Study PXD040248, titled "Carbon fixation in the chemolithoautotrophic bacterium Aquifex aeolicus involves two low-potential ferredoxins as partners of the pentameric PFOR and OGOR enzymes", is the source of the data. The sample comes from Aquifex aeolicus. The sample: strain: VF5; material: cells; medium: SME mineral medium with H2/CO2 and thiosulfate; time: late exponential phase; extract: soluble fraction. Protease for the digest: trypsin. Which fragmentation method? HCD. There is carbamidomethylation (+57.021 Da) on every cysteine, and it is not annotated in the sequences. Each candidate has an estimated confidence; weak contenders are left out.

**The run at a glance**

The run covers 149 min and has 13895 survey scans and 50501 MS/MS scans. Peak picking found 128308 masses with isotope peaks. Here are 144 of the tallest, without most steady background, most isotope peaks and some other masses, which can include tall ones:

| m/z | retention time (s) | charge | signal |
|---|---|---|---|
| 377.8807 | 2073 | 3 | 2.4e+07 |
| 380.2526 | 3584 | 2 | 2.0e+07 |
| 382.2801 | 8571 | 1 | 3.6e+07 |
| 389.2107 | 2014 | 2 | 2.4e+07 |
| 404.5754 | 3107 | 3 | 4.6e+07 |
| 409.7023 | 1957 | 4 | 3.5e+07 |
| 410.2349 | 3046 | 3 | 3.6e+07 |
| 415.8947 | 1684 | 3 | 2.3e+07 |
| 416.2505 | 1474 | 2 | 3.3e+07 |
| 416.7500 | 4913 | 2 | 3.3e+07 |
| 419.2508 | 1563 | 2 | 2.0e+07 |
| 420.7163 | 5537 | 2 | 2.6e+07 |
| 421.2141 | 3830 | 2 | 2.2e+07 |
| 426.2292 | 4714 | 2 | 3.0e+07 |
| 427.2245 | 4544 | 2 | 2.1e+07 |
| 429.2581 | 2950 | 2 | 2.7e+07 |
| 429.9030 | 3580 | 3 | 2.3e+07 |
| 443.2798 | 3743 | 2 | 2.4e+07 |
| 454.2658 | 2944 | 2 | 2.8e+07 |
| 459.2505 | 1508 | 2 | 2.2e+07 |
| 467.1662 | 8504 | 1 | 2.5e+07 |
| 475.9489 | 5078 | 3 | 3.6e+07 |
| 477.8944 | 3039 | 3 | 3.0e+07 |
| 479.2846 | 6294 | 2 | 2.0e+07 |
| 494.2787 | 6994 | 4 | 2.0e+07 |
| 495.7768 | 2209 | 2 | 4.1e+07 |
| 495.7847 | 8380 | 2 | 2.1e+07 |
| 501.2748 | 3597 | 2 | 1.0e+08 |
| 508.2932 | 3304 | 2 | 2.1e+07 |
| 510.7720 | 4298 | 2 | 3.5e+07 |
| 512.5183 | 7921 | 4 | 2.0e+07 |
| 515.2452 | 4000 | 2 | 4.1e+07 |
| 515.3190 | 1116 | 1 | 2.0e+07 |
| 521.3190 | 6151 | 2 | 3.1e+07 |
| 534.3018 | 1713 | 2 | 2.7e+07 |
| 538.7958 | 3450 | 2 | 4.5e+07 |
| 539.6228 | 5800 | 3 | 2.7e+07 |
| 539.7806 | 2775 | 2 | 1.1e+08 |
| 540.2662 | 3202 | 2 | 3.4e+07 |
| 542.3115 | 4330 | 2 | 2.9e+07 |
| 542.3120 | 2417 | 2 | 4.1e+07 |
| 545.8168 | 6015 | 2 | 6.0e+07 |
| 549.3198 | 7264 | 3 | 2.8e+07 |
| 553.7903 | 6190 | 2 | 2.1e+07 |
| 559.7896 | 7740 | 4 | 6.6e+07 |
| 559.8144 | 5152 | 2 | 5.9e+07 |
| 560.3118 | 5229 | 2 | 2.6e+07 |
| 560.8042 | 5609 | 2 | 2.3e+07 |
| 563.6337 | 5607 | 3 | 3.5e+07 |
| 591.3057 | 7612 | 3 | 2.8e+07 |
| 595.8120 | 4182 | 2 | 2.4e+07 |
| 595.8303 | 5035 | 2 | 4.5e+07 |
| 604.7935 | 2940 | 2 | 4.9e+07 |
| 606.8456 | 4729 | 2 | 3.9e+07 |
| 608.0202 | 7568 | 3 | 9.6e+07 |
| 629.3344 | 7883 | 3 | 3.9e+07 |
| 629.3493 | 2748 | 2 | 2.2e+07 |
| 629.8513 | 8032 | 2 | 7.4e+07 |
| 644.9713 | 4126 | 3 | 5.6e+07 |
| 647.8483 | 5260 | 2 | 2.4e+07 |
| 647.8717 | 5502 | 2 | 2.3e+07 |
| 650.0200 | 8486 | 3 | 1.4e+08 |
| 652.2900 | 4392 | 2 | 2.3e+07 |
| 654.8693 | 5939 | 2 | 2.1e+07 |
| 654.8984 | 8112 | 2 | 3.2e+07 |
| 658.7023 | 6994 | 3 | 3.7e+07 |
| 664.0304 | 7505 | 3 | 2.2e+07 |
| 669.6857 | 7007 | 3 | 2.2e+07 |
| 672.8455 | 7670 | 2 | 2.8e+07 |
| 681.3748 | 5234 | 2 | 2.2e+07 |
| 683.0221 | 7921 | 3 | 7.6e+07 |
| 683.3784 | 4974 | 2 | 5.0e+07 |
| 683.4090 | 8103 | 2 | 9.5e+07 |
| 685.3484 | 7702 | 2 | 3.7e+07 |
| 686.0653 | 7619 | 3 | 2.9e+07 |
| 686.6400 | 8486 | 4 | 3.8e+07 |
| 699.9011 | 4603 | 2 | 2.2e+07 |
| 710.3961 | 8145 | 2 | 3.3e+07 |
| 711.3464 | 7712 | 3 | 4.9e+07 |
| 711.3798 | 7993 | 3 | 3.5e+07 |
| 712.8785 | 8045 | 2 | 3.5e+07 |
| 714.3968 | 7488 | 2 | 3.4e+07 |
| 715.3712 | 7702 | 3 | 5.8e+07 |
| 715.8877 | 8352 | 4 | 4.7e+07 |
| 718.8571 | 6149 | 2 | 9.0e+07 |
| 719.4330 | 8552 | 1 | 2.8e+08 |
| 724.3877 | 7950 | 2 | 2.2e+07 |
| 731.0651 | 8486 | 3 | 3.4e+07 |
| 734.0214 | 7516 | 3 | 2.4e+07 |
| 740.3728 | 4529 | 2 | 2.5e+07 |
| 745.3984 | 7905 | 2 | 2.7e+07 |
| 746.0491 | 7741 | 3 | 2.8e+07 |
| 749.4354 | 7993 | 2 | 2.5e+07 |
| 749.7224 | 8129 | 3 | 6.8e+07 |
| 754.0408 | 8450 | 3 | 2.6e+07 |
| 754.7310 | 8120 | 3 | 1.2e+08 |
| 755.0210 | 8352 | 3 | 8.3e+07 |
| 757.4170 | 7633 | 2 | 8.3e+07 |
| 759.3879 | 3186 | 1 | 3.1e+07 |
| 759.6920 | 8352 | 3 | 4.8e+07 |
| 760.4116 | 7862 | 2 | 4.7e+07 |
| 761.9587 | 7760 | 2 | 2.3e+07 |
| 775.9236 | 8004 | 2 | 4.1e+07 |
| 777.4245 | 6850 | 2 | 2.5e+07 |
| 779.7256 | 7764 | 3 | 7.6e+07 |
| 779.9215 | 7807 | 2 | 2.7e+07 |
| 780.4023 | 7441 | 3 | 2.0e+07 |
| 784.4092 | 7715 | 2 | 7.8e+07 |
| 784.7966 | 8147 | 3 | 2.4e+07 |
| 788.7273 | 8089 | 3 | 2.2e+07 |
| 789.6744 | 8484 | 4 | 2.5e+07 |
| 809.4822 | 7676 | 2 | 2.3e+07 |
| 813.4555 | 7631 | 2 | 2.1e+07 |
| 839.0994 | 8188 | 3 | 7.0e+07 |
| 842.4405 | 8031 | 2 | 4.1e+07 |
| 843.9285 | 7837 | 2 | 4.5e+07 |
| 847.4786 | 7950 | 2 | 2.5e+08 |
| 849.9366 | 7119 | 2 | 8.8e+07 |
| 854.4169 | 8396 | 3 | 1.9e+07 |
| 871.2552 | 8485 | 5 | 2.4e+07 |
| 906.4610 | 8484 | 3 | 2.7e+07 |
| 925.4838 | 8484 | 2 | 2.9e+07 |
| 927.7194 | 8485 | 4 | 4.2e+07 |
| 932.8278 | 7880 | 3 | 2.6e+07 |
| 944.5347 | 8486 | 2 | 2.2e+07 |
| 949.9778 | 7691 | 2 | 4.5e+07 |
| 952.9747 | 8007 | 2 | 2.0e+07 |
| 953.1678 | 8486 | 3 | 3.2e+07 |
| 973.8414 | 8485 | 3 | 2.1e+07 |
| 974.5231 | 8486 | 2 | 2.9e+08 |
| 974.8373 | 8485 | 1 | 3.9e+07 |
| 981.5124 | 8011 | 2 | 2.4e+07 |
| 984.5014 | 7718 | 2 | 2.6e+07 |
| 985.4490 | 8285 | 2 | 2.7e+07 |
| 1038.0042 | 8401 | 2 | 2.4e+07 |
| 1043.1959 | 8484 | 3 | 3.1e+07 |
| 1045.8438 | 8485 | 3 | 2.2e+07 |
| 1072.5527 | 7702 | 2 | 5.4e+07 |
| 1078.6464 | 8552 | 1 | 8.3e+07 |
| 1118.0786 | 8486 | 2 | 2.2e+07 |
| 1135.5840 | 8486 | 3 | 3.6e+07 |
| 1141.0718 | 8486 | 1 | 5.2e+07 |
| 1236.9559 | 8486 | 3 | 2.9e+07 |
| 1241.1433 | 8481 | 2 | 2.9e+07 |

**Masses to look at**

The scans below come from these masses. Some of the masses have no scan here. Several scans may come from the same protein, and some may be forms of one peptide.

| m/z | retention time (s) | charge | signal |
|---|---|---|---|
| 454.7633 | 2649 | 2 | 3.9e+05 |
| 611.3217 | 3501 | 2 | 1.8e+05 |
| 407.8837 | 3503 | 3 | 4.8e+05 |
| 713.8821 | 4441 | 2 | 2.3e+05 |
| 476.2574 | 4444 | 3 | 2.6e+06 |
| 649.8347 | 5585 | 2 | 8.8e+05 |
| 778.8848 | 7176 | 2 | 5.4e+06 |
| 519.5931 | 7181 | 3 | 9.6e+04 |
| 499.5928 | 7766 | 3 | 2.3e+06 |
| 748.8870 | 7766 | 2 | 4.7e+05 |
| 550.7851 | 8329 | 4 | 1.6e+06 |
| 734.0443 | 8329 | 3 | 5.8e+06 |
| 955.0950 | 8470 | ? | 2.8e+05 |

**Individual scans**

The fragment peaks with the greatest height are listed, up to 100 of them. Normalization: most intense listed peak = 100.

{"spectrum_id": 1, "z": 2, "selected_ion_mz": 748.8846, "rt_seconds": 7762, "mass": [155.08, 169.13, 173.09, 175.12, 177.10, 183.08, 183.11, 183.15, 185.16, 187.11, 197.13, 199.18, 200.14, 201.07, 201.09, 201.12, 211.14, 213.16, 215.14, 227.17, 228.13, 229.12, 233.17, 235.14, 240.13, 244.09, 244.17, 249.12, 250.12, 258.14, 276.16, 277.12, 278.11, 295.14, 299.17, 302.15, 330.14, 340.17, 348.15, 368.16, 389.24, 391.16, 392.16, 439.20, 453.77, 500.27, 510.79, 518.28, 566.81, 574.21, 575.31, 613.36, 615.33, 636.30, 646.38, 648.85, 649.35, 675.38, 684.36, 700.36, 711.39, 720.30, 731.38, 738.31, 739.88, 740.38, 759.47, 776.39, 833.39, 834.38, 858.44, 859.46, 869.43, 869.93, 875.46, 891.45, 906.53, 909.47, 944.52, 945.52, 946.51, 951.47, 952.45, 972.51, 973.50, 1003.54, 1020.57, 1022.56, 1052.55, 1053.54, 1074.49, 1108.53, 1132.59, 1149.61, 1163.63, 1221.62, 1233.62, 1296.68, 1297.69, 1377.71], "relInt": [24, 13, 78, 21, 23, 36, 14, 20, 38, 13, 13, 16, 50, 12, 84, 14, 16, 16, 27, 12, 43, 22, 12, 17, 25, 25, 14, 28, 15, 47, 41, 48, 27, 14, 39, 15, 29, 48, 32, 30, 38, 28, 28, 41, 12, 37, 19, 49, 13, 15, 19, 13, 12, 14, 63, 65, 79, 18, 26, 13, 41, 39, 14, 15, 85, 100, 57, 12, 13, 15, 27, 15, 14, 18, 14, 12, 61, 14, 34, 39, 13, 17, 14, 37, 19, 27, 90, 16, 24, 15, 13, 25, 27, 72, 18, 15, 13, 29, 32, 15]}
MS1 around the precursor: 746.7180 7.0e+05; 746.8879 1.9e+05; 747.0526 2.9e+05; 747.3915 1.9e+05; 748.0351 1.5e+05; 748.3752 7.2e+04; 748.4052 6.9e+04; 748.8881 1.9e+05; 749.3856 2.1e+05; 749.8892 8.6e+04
Best match: EAFENFIKELEK
Confidence: high, 99%
Other possibilities: none close
Fragment ions: 173.09 is a2, 183.08 is b2-H2O, 201.09 is b2, 244.09 is int EN, 249.12 is int FE-CO, 258.14 is y2-H2O, 276.16 is y2, 277.12 is int FE, 330.14 is b3-H2O, 348.15 is b3, 389.24 is y3, 391.16 is int FEN, 453.77 is y7++, 500.27 is y4-H2O, 510.79 is y8++, 518.28 is y4, 574.21 is b5-NH3, 575.31 is y9++, 646.38 is y5, 648.85 is y10++, 649.35 is y10++ 13C, 684.36 is y11++, 720.30 is b6-H2O, 738.31 is b6, 739.88 is precursor-H2O++, 740.38 is precursor-H2O++ 13C, 759.47 is y6, 833.39 is b7-H2O, 906.53 is y7, 1003.54 is y8-NH3, 1020.57 is y8, 1108.53 is b9, 1132.59 is y9-NH3, 1149.61 is y9, 1221.62 is b10, 1296.68 is y10, 1297.69 is y10 13C

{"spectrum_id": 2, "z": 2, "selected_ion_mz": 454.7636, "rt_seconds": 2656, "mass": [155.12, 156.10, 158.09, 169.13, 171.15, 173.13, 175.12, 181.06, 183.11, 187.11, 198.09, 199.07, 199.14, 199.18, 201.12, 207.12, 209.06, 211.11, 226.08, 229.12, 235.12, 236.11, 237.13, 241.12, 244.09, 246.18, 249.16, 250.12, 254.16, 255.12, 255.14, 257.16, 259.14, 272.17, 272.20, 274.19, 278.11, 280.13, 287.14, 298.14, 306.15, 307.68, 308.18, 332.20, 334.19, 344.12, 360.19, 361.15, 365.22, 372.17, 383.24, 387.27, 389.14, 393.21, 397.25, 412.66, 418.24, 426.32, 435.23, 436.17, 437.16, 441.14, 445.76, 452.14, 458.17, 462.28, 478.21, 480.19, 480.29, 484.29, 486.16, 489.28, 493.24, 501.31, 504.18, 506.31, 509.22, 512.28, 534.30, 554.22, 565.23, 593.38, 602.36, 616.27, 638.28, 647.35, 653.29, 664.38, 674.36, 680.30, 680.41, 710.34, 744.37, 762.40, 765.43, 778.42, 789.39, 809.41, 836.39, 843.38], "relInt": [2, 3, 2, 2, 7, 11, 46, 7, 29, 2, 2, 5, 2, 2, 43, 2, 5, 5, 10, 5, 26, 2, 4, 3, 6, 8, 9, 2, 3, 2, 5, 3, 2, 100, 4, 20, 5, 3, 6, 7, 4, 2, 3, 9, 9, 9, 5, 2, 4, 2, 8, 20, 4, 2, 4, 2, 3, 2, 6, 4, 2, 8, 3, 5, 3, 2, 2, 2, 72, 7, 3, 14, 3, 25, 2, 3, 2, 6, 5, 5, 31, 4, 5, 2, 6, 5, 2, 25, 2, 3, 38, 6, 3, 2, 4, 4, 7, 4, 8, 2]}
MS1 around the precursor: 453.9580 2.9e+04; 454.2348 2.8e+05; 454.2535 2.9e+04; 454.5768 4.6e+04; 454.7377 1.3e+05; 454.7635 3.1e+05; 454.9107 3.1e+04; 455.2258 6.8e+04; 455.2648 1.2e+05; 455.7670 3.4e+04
Best match: EVSLPHVK
Confidence: high, 99%
Other possibilities: none close
Fragment ions: 201.12 is a2, 211.11 is b2-H2O, 229.12 is b2, 246.18 is y2, 298.14 is b3-H2O, 332.20 is y6-NH3++, 334.19 is int PHV, 383.24 is y3, 435.23 is int SLPH, 445.76 is precursor-H2O++, 462.28 is y4-H2O, 480.29 is y4, 593.38 is y5, 680.41 is y6
Probably mixed in: ENYNLVR (2+, m/z 454.23): 175.12 is y1, 244.09 is b2, 274.19 is y2, 387.27 is y3, 501.31 is y4, 664.38 is y5, 778.42 is y6

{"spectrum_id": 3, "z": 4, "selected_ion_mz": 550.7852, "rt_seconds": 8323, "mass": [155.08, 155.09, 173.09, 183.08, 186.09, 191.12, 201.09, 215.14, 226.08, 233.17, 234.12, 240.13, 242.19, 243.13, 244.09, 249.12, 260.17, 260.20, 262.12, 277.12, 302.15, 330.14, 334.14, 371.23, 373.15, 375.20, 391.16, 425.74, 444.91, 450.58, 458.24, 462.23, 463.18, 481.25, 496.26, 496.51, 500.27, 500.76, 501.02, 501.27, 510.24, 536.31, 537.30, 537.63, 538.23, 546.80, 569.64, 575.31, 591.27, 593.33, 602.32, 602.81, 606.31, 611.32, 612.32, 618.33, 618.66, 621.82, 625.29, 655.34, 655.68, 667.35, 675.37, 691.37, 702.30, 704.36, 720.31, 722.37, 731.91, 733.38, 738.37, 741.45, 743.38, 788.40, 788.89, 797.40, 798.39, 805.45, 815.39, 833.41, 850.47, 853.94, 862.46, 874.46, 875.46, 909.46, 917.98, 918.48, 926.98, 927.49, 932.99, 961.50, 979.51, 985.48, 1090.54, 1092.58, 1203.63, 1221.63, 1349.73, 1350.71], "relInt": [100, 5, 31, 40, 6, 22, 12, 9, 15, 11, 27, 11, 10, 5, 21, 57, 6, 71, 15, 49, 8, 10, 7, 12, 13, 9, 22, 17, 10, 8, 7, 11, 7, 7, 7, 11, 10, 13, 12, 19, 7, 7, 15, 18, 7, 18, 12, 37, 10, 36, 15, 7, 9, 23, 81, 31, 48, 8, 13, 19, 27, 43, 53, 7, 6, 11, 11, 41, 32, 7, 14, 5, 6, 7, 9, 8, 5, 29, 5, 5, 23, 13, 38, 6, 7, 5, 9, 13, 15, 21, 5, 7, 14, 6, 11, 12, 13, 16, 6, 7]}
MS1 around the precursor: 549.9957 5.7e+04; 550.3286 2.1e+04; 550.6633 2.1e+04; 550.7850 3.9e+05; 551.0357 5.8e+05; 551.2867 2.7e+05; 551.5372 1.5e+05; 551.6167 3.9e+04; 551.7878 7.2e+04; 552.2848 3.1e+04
Relative to scan 1, the neutral mass is about 703.36 Da heavier. Recurring here: scan 1's b2. Shifted by that mass, divided by the ion's charge: that scan's y2 to 979.51 (y8 here), y3 to 1092.58 (y9 here), y5 to 1349.73 (y11 here), y7++ to 805.45 (y13++ here), y8++ to 862.46 (y14++ here).
Best match: EAFENFIKELEKEGFEIK
Confidence: high, 99%
Other possibilities: none close
Fragment ions: 173.09 is a2, 183.08 is b2-H2O, 201.09 is b2, 215.14 is int EL-CO, 226.08 is int EN-H2O, 242.19 is y2-H2O, 243.13 is int EL, 244.09 is int EN, 249.12 is int FE-CO, 260.20 is y2, 277.12 is int FE, 330.14 is b3-H2O, 334.14 is int EGF, 371.23 is y3-H2O, 373.15 is int FEN-H2O, 375.20 is int NFI, 391.16 is int FEN, 425.74 is y7++, 450.58 is y11+++, 463.18 is int EGFE, 481.25 is y8-H2O++, 500.27 is int KELE, 500.76 is y16++++, 501.02 is y16++++ 13C, 501.27 is y16++++ 13C2, 536.31 is y4, 537.30 is y13+++, 537.63 is y13+++ 13C, 538.23 is int FENF, 546.80 is y9++, 575.31 is y14+++, 593.33 is y5, 602.32 is y10-H2O++, 602.81 is y10-NH3++, 618.33 is y15+++, 618.66 is y15+++ 13C, 667.35 is y16+++, 675.37 is y11++, 704.36 is y6-H2O, 722.37 is y6, 731.91 is y12++, 805.45 is y13++, 850.47 is y7, 862.46 is y14++, 917.98 is y15-H2O++, 918.48 is y15-H2O++ 13C, 961.50 is y8-H2O, 979.51 is y8, 1092.58 is y9, 1349.73 is y11
Probably mixed in: NFPVDELVLYASER (3+, m/z 551.28): 262.12 is b2, 458.24 is b4, 462.23 is y4, 625.29 is y5, 702.30 is b6, 738.37 is y6, 815.39 is b7

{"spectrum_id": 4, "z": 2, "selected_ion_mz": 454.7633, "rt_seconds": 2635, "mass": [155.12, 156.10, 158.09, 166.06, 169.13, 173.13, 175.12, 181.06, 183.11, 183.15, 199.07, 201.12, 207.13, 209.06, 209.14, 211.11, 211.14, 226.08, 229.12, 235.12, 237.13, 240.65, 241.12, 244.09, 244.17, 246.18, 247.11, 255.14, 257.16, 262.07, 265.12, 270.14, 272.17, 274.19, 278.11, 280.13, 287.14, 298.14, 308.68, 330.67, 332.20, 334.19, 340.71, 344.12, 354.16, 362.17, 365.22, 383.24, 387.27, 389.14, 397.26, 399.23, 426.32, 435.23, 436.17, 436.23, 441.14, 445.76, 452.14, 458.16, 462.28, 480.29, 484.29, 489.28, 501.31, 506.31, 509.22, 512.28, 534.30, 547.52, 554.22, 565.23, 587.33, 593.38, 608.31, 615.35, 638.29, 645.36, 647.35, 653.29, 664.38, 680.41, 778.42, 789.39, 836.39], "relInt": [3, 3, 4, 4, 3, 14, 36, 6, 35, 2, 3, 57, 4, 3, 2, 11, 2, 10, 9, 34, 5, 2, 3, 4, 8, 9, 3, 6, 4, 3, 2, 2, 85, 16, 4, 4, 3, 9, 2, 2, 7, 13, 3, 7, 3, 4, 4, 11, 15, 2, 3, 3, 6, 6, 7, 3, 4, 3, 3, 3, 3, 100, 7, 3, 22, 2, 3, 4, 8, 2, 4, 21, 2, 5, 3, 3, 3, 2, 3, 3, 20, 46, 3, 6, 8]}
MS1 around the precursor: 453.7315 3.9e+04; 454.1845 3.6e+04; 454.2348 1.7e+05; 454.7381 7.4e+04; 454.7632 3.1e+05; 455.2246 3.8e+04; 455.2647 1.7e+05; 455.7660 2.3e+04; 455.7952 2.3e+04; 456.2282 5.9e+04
The same precursor as scan 2 and at about the same time. The peaks in common include scan 2's b2, y2, y3, y4, y5 and y6.
Best match: EVSLPHVK
Confidence: high, 99%
Other possibilities: none close
Fragment ions: 201.12 is a2, 211.11 is b2-H2O, 229.12 is b2, 240.65 is y4++, 246.18 is y2, 298.14 is b3-H2O, 332.20 is y6-NH3++, 334.19 is int PHV, 340.71 is y6++, 383.24 is y3, 435.23 is int SLPH, 462.28 is y4-H2O, 480.29 is y4, 593.38 is y5, 680.41 is y6
Probably mixed in: ENYNLVR (2+, m/z 454.23): 175.12 is y1, 244.09 is b2, 274.19 is y2, 387.27 is y3, 501.31 is y4, 664.38 is y5, 778.42 is y6

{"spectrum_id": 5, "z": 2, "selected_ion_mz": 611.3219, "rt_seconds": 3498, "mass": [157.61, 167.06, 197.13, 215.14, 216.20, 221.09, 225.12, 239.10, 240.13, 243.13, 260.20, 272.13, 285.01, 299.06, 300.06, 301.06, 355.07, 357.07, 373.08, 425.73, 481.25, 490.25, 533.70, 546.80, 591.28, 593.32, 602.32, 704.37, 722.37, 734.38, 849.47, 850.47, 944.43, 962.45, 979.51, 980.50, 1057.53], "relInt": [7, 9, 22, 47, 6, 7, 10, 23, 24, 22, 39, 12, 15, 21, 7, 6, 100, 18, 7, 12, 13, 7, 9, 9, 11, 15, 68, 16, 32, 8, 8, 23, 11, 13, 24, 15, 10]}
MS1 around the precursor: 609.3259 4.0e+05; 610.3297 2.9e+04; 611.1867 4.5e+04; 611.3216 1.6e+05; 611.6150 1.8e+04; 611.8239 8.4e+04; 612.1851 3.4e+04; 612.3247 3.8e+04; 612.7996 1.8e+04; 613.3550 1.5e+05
Compared with scan 3, this peptide measures about 978.48 Da lighter. Recurring here: scan 3's y2, y5, y6, y7, y7++, y8 and y9++.
Best match: ELEKEGFEIK
Confidence: high, 99%
Other possibilities: none close
Fragment ions: 215.14 is a2, 225.12 is b2-H2O, 243.13 is b2, 260.20 is y2, 425.73 is y7++, 481.25 is y8-H2O++, 490.25 is y8++, 546.80 is y9++, 593.32 is y5, 602.32 is precursor-H2O++, 704.37 is y6-H2O, 722.37 is y6, 850.47 is y7, 944.43 is b8-H2O, 962.45 is b8, 979.51 is y8, 1057.53 is b9-H2O

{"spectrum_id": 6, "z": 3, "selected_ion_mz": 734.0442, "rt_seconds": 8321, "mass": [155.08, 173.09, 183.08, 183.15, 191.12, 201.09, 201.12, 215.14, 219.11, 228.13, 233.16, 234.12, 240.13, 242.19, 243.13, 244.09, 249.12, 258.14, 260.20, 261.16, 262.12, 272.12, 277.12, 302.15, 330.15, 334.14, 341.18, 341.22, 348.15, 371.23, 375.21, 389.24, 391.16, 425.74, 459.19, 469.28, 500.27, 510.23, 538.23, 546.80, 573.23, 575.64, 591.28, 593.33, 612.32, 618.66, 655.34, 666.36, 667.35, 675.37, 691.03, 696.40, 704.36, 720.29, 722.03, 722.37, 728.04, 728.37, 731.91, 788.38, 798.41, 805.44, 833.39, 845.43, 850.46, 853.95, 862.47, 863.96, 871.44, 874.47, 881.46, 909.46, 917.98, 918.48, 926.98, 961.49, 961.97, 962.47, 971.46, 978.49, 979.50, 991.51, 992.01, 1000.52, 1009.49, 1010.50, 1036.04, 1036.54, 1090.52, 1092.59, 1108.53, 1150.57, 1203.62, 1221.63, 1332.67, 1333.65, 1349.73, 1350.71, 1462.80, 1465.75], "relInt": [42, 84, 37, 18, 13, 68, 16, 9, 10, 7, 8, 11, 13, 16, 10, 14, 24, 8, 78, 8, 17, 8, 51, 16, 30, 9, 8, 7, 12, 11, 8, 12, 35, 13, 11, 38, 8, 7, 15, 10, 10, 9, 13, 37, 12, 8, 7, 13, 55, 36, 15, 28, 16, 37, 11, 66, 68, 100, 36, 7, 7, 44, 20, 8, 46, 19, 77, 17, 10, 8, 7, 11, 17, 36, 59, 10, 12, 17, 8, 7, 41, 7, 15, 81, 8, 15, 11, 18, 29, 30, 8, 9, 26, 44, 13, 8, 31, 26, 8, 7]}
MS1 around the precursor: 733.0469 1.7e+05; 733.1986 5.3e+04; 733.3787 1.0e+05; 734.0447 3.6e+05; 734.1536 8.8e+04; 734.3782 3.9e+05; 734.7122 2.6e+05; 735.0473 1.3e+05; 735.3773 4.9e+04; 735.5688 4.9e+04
Same neutral mass as scan 3, in a different charge state and at about the same time. Shared peaks include that scan's y9, y9++, y11, y11++, y12++, y13++, y14++ and y16+++.
Best match: EAFENFIKELEKEGFEIK
Confidence: high, 99%
Other possibilities: none close
Fragment ions: 173.09 is a2, 183.08 is b2-H2O, 191.12 is int AF-CO, 201.09 is b2, 215.14 is int EL-CO, 219.11 is int AF, 233.16 is int FI-CO, 234.12 is int NF-CO, 240.13 is int KE-H2O, 242.19 is y2-H2O, 243.13 is int EL, 244.09 is int EN, 249.12 is int FE-CO, 258.14 is int KE, 260.20 is y2, 261.16 is int FI, 262.12 is int NF, 277.12 is int FE, 330.15 is b3-H2O, 334.14 is int EGF, 348.15 is b3, 371.23 is y3-H2O, 375.21 is int NFI, 389.24 is y3, 391.16 is int FEN, 425.74 is y7++, 459.19 is b4-H2O, 500.27 is int KELE, 538.23 is int FENF, 546.80 is y9++, 573.23 is b5-H2O, 593.33 is y5, 666.36 is y11-H2O++, 667.35 is y16+++, 675.37 is y11++, 691.03 is y17+++, 704.36 is y6-H2O, 720.29 is b6-H2O, 722.37 is y6, 728.04 is precursor-H2O+++, 728.37 is precursor-NH3+++, 731.91 is y12++, 805.44 is y13++, 833.39 is b7-H2O, 850.46 is y7, 853.95 is y14-NH3++, 862.47 is y14++, 917.98 is y15-H2O++, 918.48 is y15-NH3++, 926.98 is y15++, 961.49 is b8-H2O, 961.97 is b16-H2O++, 962.47 is b8-NH3, 991.51 is y16-H2O++, 992.01 is y16-NH3++, 1000.52 is y16++, 1036.04 is y17++, 1036.54 is y17++ 13C, 1090.52 is b9-H2O, 1092.59 is y9, 1108.53 is b9, 1203.62 is b10-H2O, 1333.65 is b11-NH3, 1349.73 is y11, 1462.80 is y12

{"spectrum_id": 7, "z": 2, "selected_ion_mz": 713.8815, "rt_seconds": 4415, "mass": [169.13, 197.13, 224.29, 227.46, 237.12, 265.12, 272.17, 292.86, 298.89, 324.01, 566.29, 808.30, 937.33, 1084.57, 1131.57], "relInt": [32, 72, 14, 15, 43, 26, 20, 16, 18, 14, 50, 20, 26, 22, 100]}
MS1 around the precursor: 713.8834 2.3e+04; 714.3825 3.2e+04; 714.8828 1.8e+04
Best match: VPVPEWSEEVKK
Confidence: low, 60%
Other possibilities: none close
Fragment ions: 169.13 is a2, 197.13 is b2, 566.29 is y9++, 1131.57 is y9

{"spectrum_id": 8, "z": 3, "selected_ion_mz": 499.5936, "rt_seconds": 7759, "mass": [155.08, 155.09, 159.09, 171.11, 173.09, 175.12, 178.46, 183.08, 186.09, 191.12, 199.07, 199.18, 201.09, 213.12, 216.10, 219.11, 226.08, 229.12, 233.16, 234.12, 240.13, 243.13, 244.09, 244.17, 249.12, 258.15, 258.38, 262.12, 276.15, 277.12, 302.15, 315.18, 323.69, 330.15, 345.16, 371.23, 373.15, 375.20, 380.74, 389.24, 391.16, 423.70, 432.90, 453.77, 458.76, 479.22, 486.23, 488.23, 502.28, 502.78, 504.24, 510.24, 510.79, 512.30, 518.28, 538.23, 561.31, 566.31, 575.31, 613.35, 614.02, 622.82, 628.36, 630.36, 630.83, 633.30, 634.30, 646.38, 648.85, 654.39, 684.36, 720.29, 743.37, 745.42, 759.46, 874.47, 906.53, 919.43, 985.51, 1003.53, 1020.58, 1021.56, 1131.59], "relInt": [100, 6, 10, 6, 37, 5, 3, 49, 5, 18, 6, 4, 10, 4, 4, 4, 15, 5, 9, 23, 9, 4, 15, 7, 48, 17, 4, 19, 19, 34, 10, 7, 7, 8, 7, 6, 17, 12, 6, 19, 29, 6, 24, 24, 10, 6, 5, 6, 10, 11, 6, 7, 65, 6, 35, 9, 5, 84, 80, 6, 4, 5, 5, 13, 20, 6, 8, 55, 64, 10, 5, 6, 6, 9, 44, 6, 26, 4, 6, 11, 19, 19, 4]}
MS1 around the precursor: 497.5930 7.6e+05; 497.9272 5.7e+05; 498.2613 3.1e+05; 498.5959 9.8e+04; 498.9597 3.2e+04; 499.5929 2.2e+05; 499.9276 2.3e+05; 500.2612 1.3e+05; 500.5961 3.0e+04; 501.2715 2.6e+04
The same neutral mass as scan 1, at another charge and at about the same time. Shared peaks include scan 1's y6, y7, y7++, y8, y8++, y9++, y10++ and y11++.
Best match: EAFENFIKELEK
Confidence: high, 99%
Other possibilities: none close
Fragment ions: 173.09 is a2, 183.08 is b2-H2O, 191.12 is int AF-CO, 201.09 is b2, 216.10 is int EN-CO, 219.11 is int AF, 226.08 is int EN-H2O, 234.12 is int NF-CO, 243.13 is int EL, 244.09 is int EN, 249.12 is int FE-CO, 258.15 is y2-H2O, 262.12 is int NF, 276.15 is y2, 277.12 is int FE, 315.18 is y5-NH3++, 323.69 is y5++, 330.15 is b3-H2O, 371.23 is y3-H2O, 373.15 is int FEN-H2O, 375.20 is int NFI, 389.24 is y3, 391.16 is int FEN, 432.90 is y10+++, 453.77 is y7++, 502.28 is y8-NH3++, 502.78 is y8-NH3++ 13C, 504.24 is int ENFI, 510.79 is y8++, 518.28 is y4, 538.23 is int FENF, 566.31 is y9-H2O++, 575.31 is y9++, 628.36 is y5-H2O, 646.38 is y5, 648.85 is y10++, 684.36 is y11++, 720.29 is b6-H2O, 759.46 is y6, 906.53 is y7, 1020.58 is y8, 1131.59 is y9-H2O

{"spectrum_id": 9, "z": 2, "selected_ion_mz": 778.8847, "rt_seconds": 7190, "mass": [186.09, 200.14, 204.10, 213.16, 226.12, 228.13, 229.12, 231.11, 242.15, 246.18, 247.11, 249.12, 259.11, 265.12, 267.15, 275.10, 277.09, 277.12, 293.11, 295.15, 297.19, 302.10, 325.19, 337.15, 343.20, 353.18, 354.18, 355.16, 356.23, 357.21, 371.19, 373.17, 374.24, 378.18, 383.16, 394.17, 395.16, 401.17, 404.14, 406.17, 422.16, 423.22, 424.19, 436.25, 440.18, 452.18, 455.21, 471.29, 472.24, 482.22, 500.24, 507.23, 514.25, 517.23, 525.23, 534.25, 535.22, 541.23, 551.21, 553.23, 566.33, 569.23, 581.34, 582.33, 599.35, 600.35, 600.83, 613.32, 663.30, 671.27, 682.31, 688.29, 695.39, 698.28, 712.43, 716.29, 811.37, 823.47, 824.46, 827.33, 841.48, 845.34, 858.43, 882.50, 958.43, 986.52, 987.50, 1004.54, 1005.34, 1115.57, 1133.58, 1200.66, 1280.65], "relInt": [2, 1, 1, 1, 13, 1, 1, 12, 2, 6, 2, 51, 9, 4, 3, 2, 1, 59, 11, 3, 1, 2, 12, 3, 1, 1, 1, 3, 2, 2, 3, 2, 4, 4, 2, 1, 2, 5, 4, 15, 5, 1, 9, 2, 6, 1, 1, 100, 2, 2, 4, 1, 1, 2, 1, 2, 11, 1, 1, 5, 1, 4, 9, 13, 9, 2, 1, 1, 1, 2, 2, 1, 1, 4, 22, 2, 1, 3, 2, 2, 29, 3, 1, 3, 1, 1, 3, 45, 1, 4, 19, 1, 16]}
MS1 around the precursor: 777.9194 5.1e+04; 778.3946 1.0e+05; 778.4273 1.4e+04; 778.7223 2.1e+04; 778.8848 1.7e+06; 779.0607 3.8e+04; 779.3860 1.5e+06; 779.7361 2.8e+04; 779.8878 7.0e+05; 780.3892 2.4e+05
Best match: EFFEYELQPQVK
Confidence: high, 99%
Other possibilities: none close
Fragment ions: 200.14 is int QV-CO, 226.12 is int QP, 228.13 is int QV, 242.15 is int LQ, 246.18 is y2, 249.12 is a2, 259.11 is b2-H2O, 265.12 is int EY-CO, 267.15 is int FF-CO, 275.10 is int EY-H2O, 277.12 is b2, 293.11 is int EY, 295.15 is int FF, 325.19 is int PQV, 353.18 is int ELQ-H2O, 354.18 is int QPQ, 356.23 is y3-H2O, 357.21 is y3-NH3, 371.19 is int ELQ, 374.24 is y3, 404.14 is int EYE-H2O, 406.17 is b3-H2O, 422.16 is int EYE, 424.19 is b3, 440.18 is int FEY, 471.29 is y4, 525.23 is a4, 534.25 is int YELQ, 535.22 is b4-H2O, 553.23 is b4, 569.23 is int FEYE, 582.33 is y5-NH3, 599.35 is y5, 688.29 is a5, 698.28 is b5-H2O, 712.43 is y6, 716.29 is b5, 823.47 is y7-H2O, 824.46 is y7-NH3, 827.33 is b6-H2O, 841.48 is y7, 845.34 is b6, 1004.54 is y8, 1115.57 is y9-H2O, 1133.58 is y9, 1280.65 is y10

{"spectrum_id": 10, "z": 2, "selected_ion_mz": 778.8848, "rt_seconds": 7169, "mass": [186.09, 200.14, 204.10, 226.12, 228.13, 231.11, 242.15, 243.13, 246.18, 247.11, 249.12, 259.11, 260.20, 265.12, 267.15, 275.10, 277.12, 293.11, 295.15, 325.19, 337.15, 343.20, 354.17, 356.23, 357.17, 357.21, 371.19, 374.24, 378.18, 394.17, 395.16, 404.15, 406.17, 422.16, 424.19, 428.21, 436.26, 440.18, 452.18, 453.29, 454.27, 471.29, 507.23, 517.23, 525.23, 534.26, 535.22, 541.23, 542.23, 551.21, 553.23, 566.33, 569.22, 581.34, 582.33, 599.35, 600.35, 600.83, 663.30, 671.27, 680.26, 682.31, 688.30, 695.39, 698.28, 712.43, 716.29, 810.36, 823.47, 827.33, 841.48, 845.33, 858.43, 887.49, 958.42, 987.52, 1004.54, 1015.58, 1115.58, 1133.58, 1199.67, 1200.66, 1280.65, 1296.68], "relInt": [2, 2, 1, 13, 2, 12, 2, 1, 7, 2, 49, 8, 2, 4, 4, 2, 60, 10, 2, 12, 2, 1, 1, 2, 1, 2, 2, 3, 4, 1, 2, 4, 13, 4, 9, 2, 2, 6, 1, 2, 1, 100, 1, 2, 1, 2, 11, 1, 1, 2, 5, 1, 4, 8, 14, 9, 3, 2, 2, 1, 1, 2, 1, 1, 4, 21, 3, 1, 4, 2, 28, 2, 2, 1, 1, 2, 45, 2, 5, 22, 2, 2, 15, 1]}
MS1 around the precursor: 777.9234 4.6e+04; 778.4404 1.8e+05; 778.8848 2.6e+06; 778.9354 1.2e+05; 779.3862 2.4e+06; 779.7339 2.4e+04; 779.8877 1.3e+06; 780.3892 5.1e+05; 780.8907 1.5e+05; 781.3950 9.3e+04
The same precursor as scan 9 and at about the same time. The peaks in common include scan 9's y3, y4, y5, y6, y7, y8, y9 and y10.
Best match: EFFEYELQPQVK
Confidence: high, 99%
Other possibilities: none close
Fragment ions: 200.14 is int QV-CO, 226.12 is int QP, 228.13 is int QV, 242.15 is int LQ, 243.13 is int EL, 246.18 is y2, 249.12 is a2, 259.11 is b2-H2O, 265.12 is int EY-CO, 267.15 is int FF-CO, 275.10 is int EY-H2O, 277.12 is b2, 293.11 is int EY, 295.15 is int FF, 325.19 is int PQV, 356.23 is y3-H2O, 357.21 is y3-NH3, 371.19 is int ELQ, 374.24 is y3, 404.15 is int EYE-H2O, 406.17 is b3-H2O, 422.16 is int EYE, 424.19 is b3, 440.18 is int FEY, 454.27 is y4-NH3, 471.29 is y4, 525.23 is a4, 534.26 is int YELQ, 535.22 is b4-H2O, 553.23 is b4, 569.22 is int FEYE, 582.33 is y5-NH3, 599.35 is y5, 688.30 is a5, 698.28 is b5-H2O, 712.43 is y6, 716.29 is b5, 823.47 is y7-H2O, 827.33 is b6-H2O, 841.48 is y7, 845.33 is b6, 958.42 is b7, 987.52 is y8-NH3, 1004.54 is y8, 1115.58 is y9-H2O, 1133.58 is y9, 1280.65 is y10

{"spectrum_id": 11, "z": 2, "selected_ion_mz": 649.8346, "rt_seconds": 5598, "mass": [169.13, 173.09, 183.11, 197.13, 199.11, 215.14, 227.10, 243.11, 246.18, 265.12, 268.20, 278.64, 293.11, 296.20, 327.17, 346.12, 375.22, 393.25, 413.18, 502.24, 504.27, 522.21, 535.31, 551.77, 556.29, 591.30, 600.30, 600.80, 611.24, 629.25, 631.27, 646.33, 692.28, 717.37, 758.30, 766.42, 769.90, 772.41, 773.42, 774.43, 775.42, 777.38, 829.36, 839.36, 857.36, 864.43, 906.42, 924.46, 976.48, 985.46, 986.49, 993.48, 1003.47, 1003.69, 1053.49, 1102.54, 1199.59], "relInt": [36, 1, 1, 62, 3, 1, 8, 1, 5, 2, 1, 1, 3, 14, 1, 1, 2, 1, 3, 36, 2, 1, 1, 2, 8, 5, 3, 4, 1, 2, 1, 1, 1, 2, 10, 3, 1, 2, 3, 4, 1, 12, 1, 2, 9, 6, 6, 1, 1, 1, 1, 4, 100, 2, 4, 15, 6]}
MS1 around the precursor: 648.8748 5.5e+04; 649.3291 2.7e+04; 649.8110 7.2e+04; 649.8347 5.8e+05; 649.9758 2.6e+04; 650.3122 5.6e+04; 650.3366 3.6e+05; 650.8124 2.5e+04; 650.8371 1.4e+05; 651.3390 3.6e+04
Best match: VPVPEWSEEVK
Confidence: high, 99%
Other possibilities: none close
Fragment ions: 169.13 is a2, 197.13 is b2, 199.11 is int PE-CO, 227.10 is int PE, 246.18 is y2, 268.20 is a3, 296.20 is b3, 346.12 is int SEE, 375.22 is y3, 393.25 is b4, 413.18 is int PEW, 502.24 is y8++, 504.27 is y4, 551.77 is y9++, 591.30 is y5, 600.30 is y10++, 600.80 is y10++ 13C, 629.25 is int PEWSE, 758.30 is int PEWSEE, 777.38 is y6, 906.42 is y7, 985.46 is y8-H2O, 1003.47 is y8, 1053.49 is b9, 1102.54 is y9, 1199.59 is y10

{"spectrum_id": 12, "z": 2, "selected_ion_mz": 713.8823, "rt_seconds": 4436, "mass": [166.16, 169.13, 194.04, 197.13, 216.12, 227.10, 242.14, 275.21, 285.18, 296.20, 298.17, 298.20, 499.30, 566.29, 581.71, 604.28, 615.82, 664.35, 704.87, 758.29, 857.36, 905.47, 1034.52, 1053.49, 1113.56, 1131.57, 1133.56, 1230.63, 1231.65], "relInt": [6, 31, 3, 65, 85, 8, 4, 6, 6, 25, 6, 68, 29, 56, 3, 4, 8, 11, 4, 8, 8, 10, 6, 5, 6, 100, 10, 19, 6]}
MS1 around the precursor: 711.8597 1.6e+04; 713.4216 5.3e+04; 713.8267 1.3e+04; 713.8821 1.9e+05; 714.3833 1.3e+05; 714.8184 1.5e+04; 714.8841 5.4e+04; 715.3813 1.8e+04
Compared with scan 11, this peptide measures about 128.10 Da heavier. Shared peaks include that scan's b2, b3 and b9. Moved by the same mass, divided by the ion's charge: that scan's y6 to 905.47 (y7 here), y7 to 1034.52 (y8 here), y8 to 1131.57 (y9 here), y8++ to 566.29 (y9++ here), y9 to 1230.63 (y10 here).
Best match: VPVPEWSEEVKK
Confidence: high, 99%
Other possibilities: none close
Fragment ions: 169.13 is a2, 197.13 is b2, 227.10 is int PE, 275.21 is y2, 296.20 is b3, 566.29 is y9++, 615.82 is y10++, 664.35 is y11++, 704.87 is precursor-H2O++, 905.47 is y7, 1034.52 is y8, 1053.49 is b9, 1113.56 is y9-H2O, 1131.57 is y9, 1230.63 is y10

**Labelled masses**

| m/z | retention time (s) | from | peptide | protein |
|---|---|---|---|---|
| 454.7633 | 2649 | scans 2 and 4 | EVSLPHVK | gatA |
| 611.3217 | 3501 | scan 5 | ELEKEGFEIK | gatA |
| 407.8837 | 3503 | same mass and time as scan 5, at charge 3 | ELEKEGFEIK | gatA |
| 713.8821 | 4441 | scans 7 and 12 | VPVPEWSEEVKK | gatA |
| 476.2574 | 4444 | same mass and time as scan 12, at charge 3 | VPVPEWSEEVKK | gatA |
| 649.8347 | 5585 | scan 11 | VPVPEWSEEVK | gatA |
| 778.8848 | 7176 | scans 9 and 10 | EFFEYELQPQVK | gatA |
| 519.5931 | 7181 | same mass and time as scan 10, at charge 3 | EFFEYELQPQVK | gatA |
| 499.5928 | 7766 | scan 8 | EAFENFIKELEK | gatA |
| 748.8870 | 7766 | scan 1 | EAFENFIKELEK | gatA |
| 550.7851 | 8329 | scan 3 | EAFENFIKELEKEGFEIK | gatA |
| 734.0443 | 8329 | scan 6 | EAFENFIKELEKEGFEIK | gatA |
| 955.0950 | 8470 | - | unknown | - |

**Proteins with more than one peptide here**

- Scans 1, 2, 3, 4, 5, 6, 8, 9, 10, 11 and 12: 7 peptides of Glutamyl-tRNA(Gln) amidotransferase subunit A (gatA, O66610). These scans cover residues 236-247 and 259-296 of its 478 residues. Scan 7 may belong here too.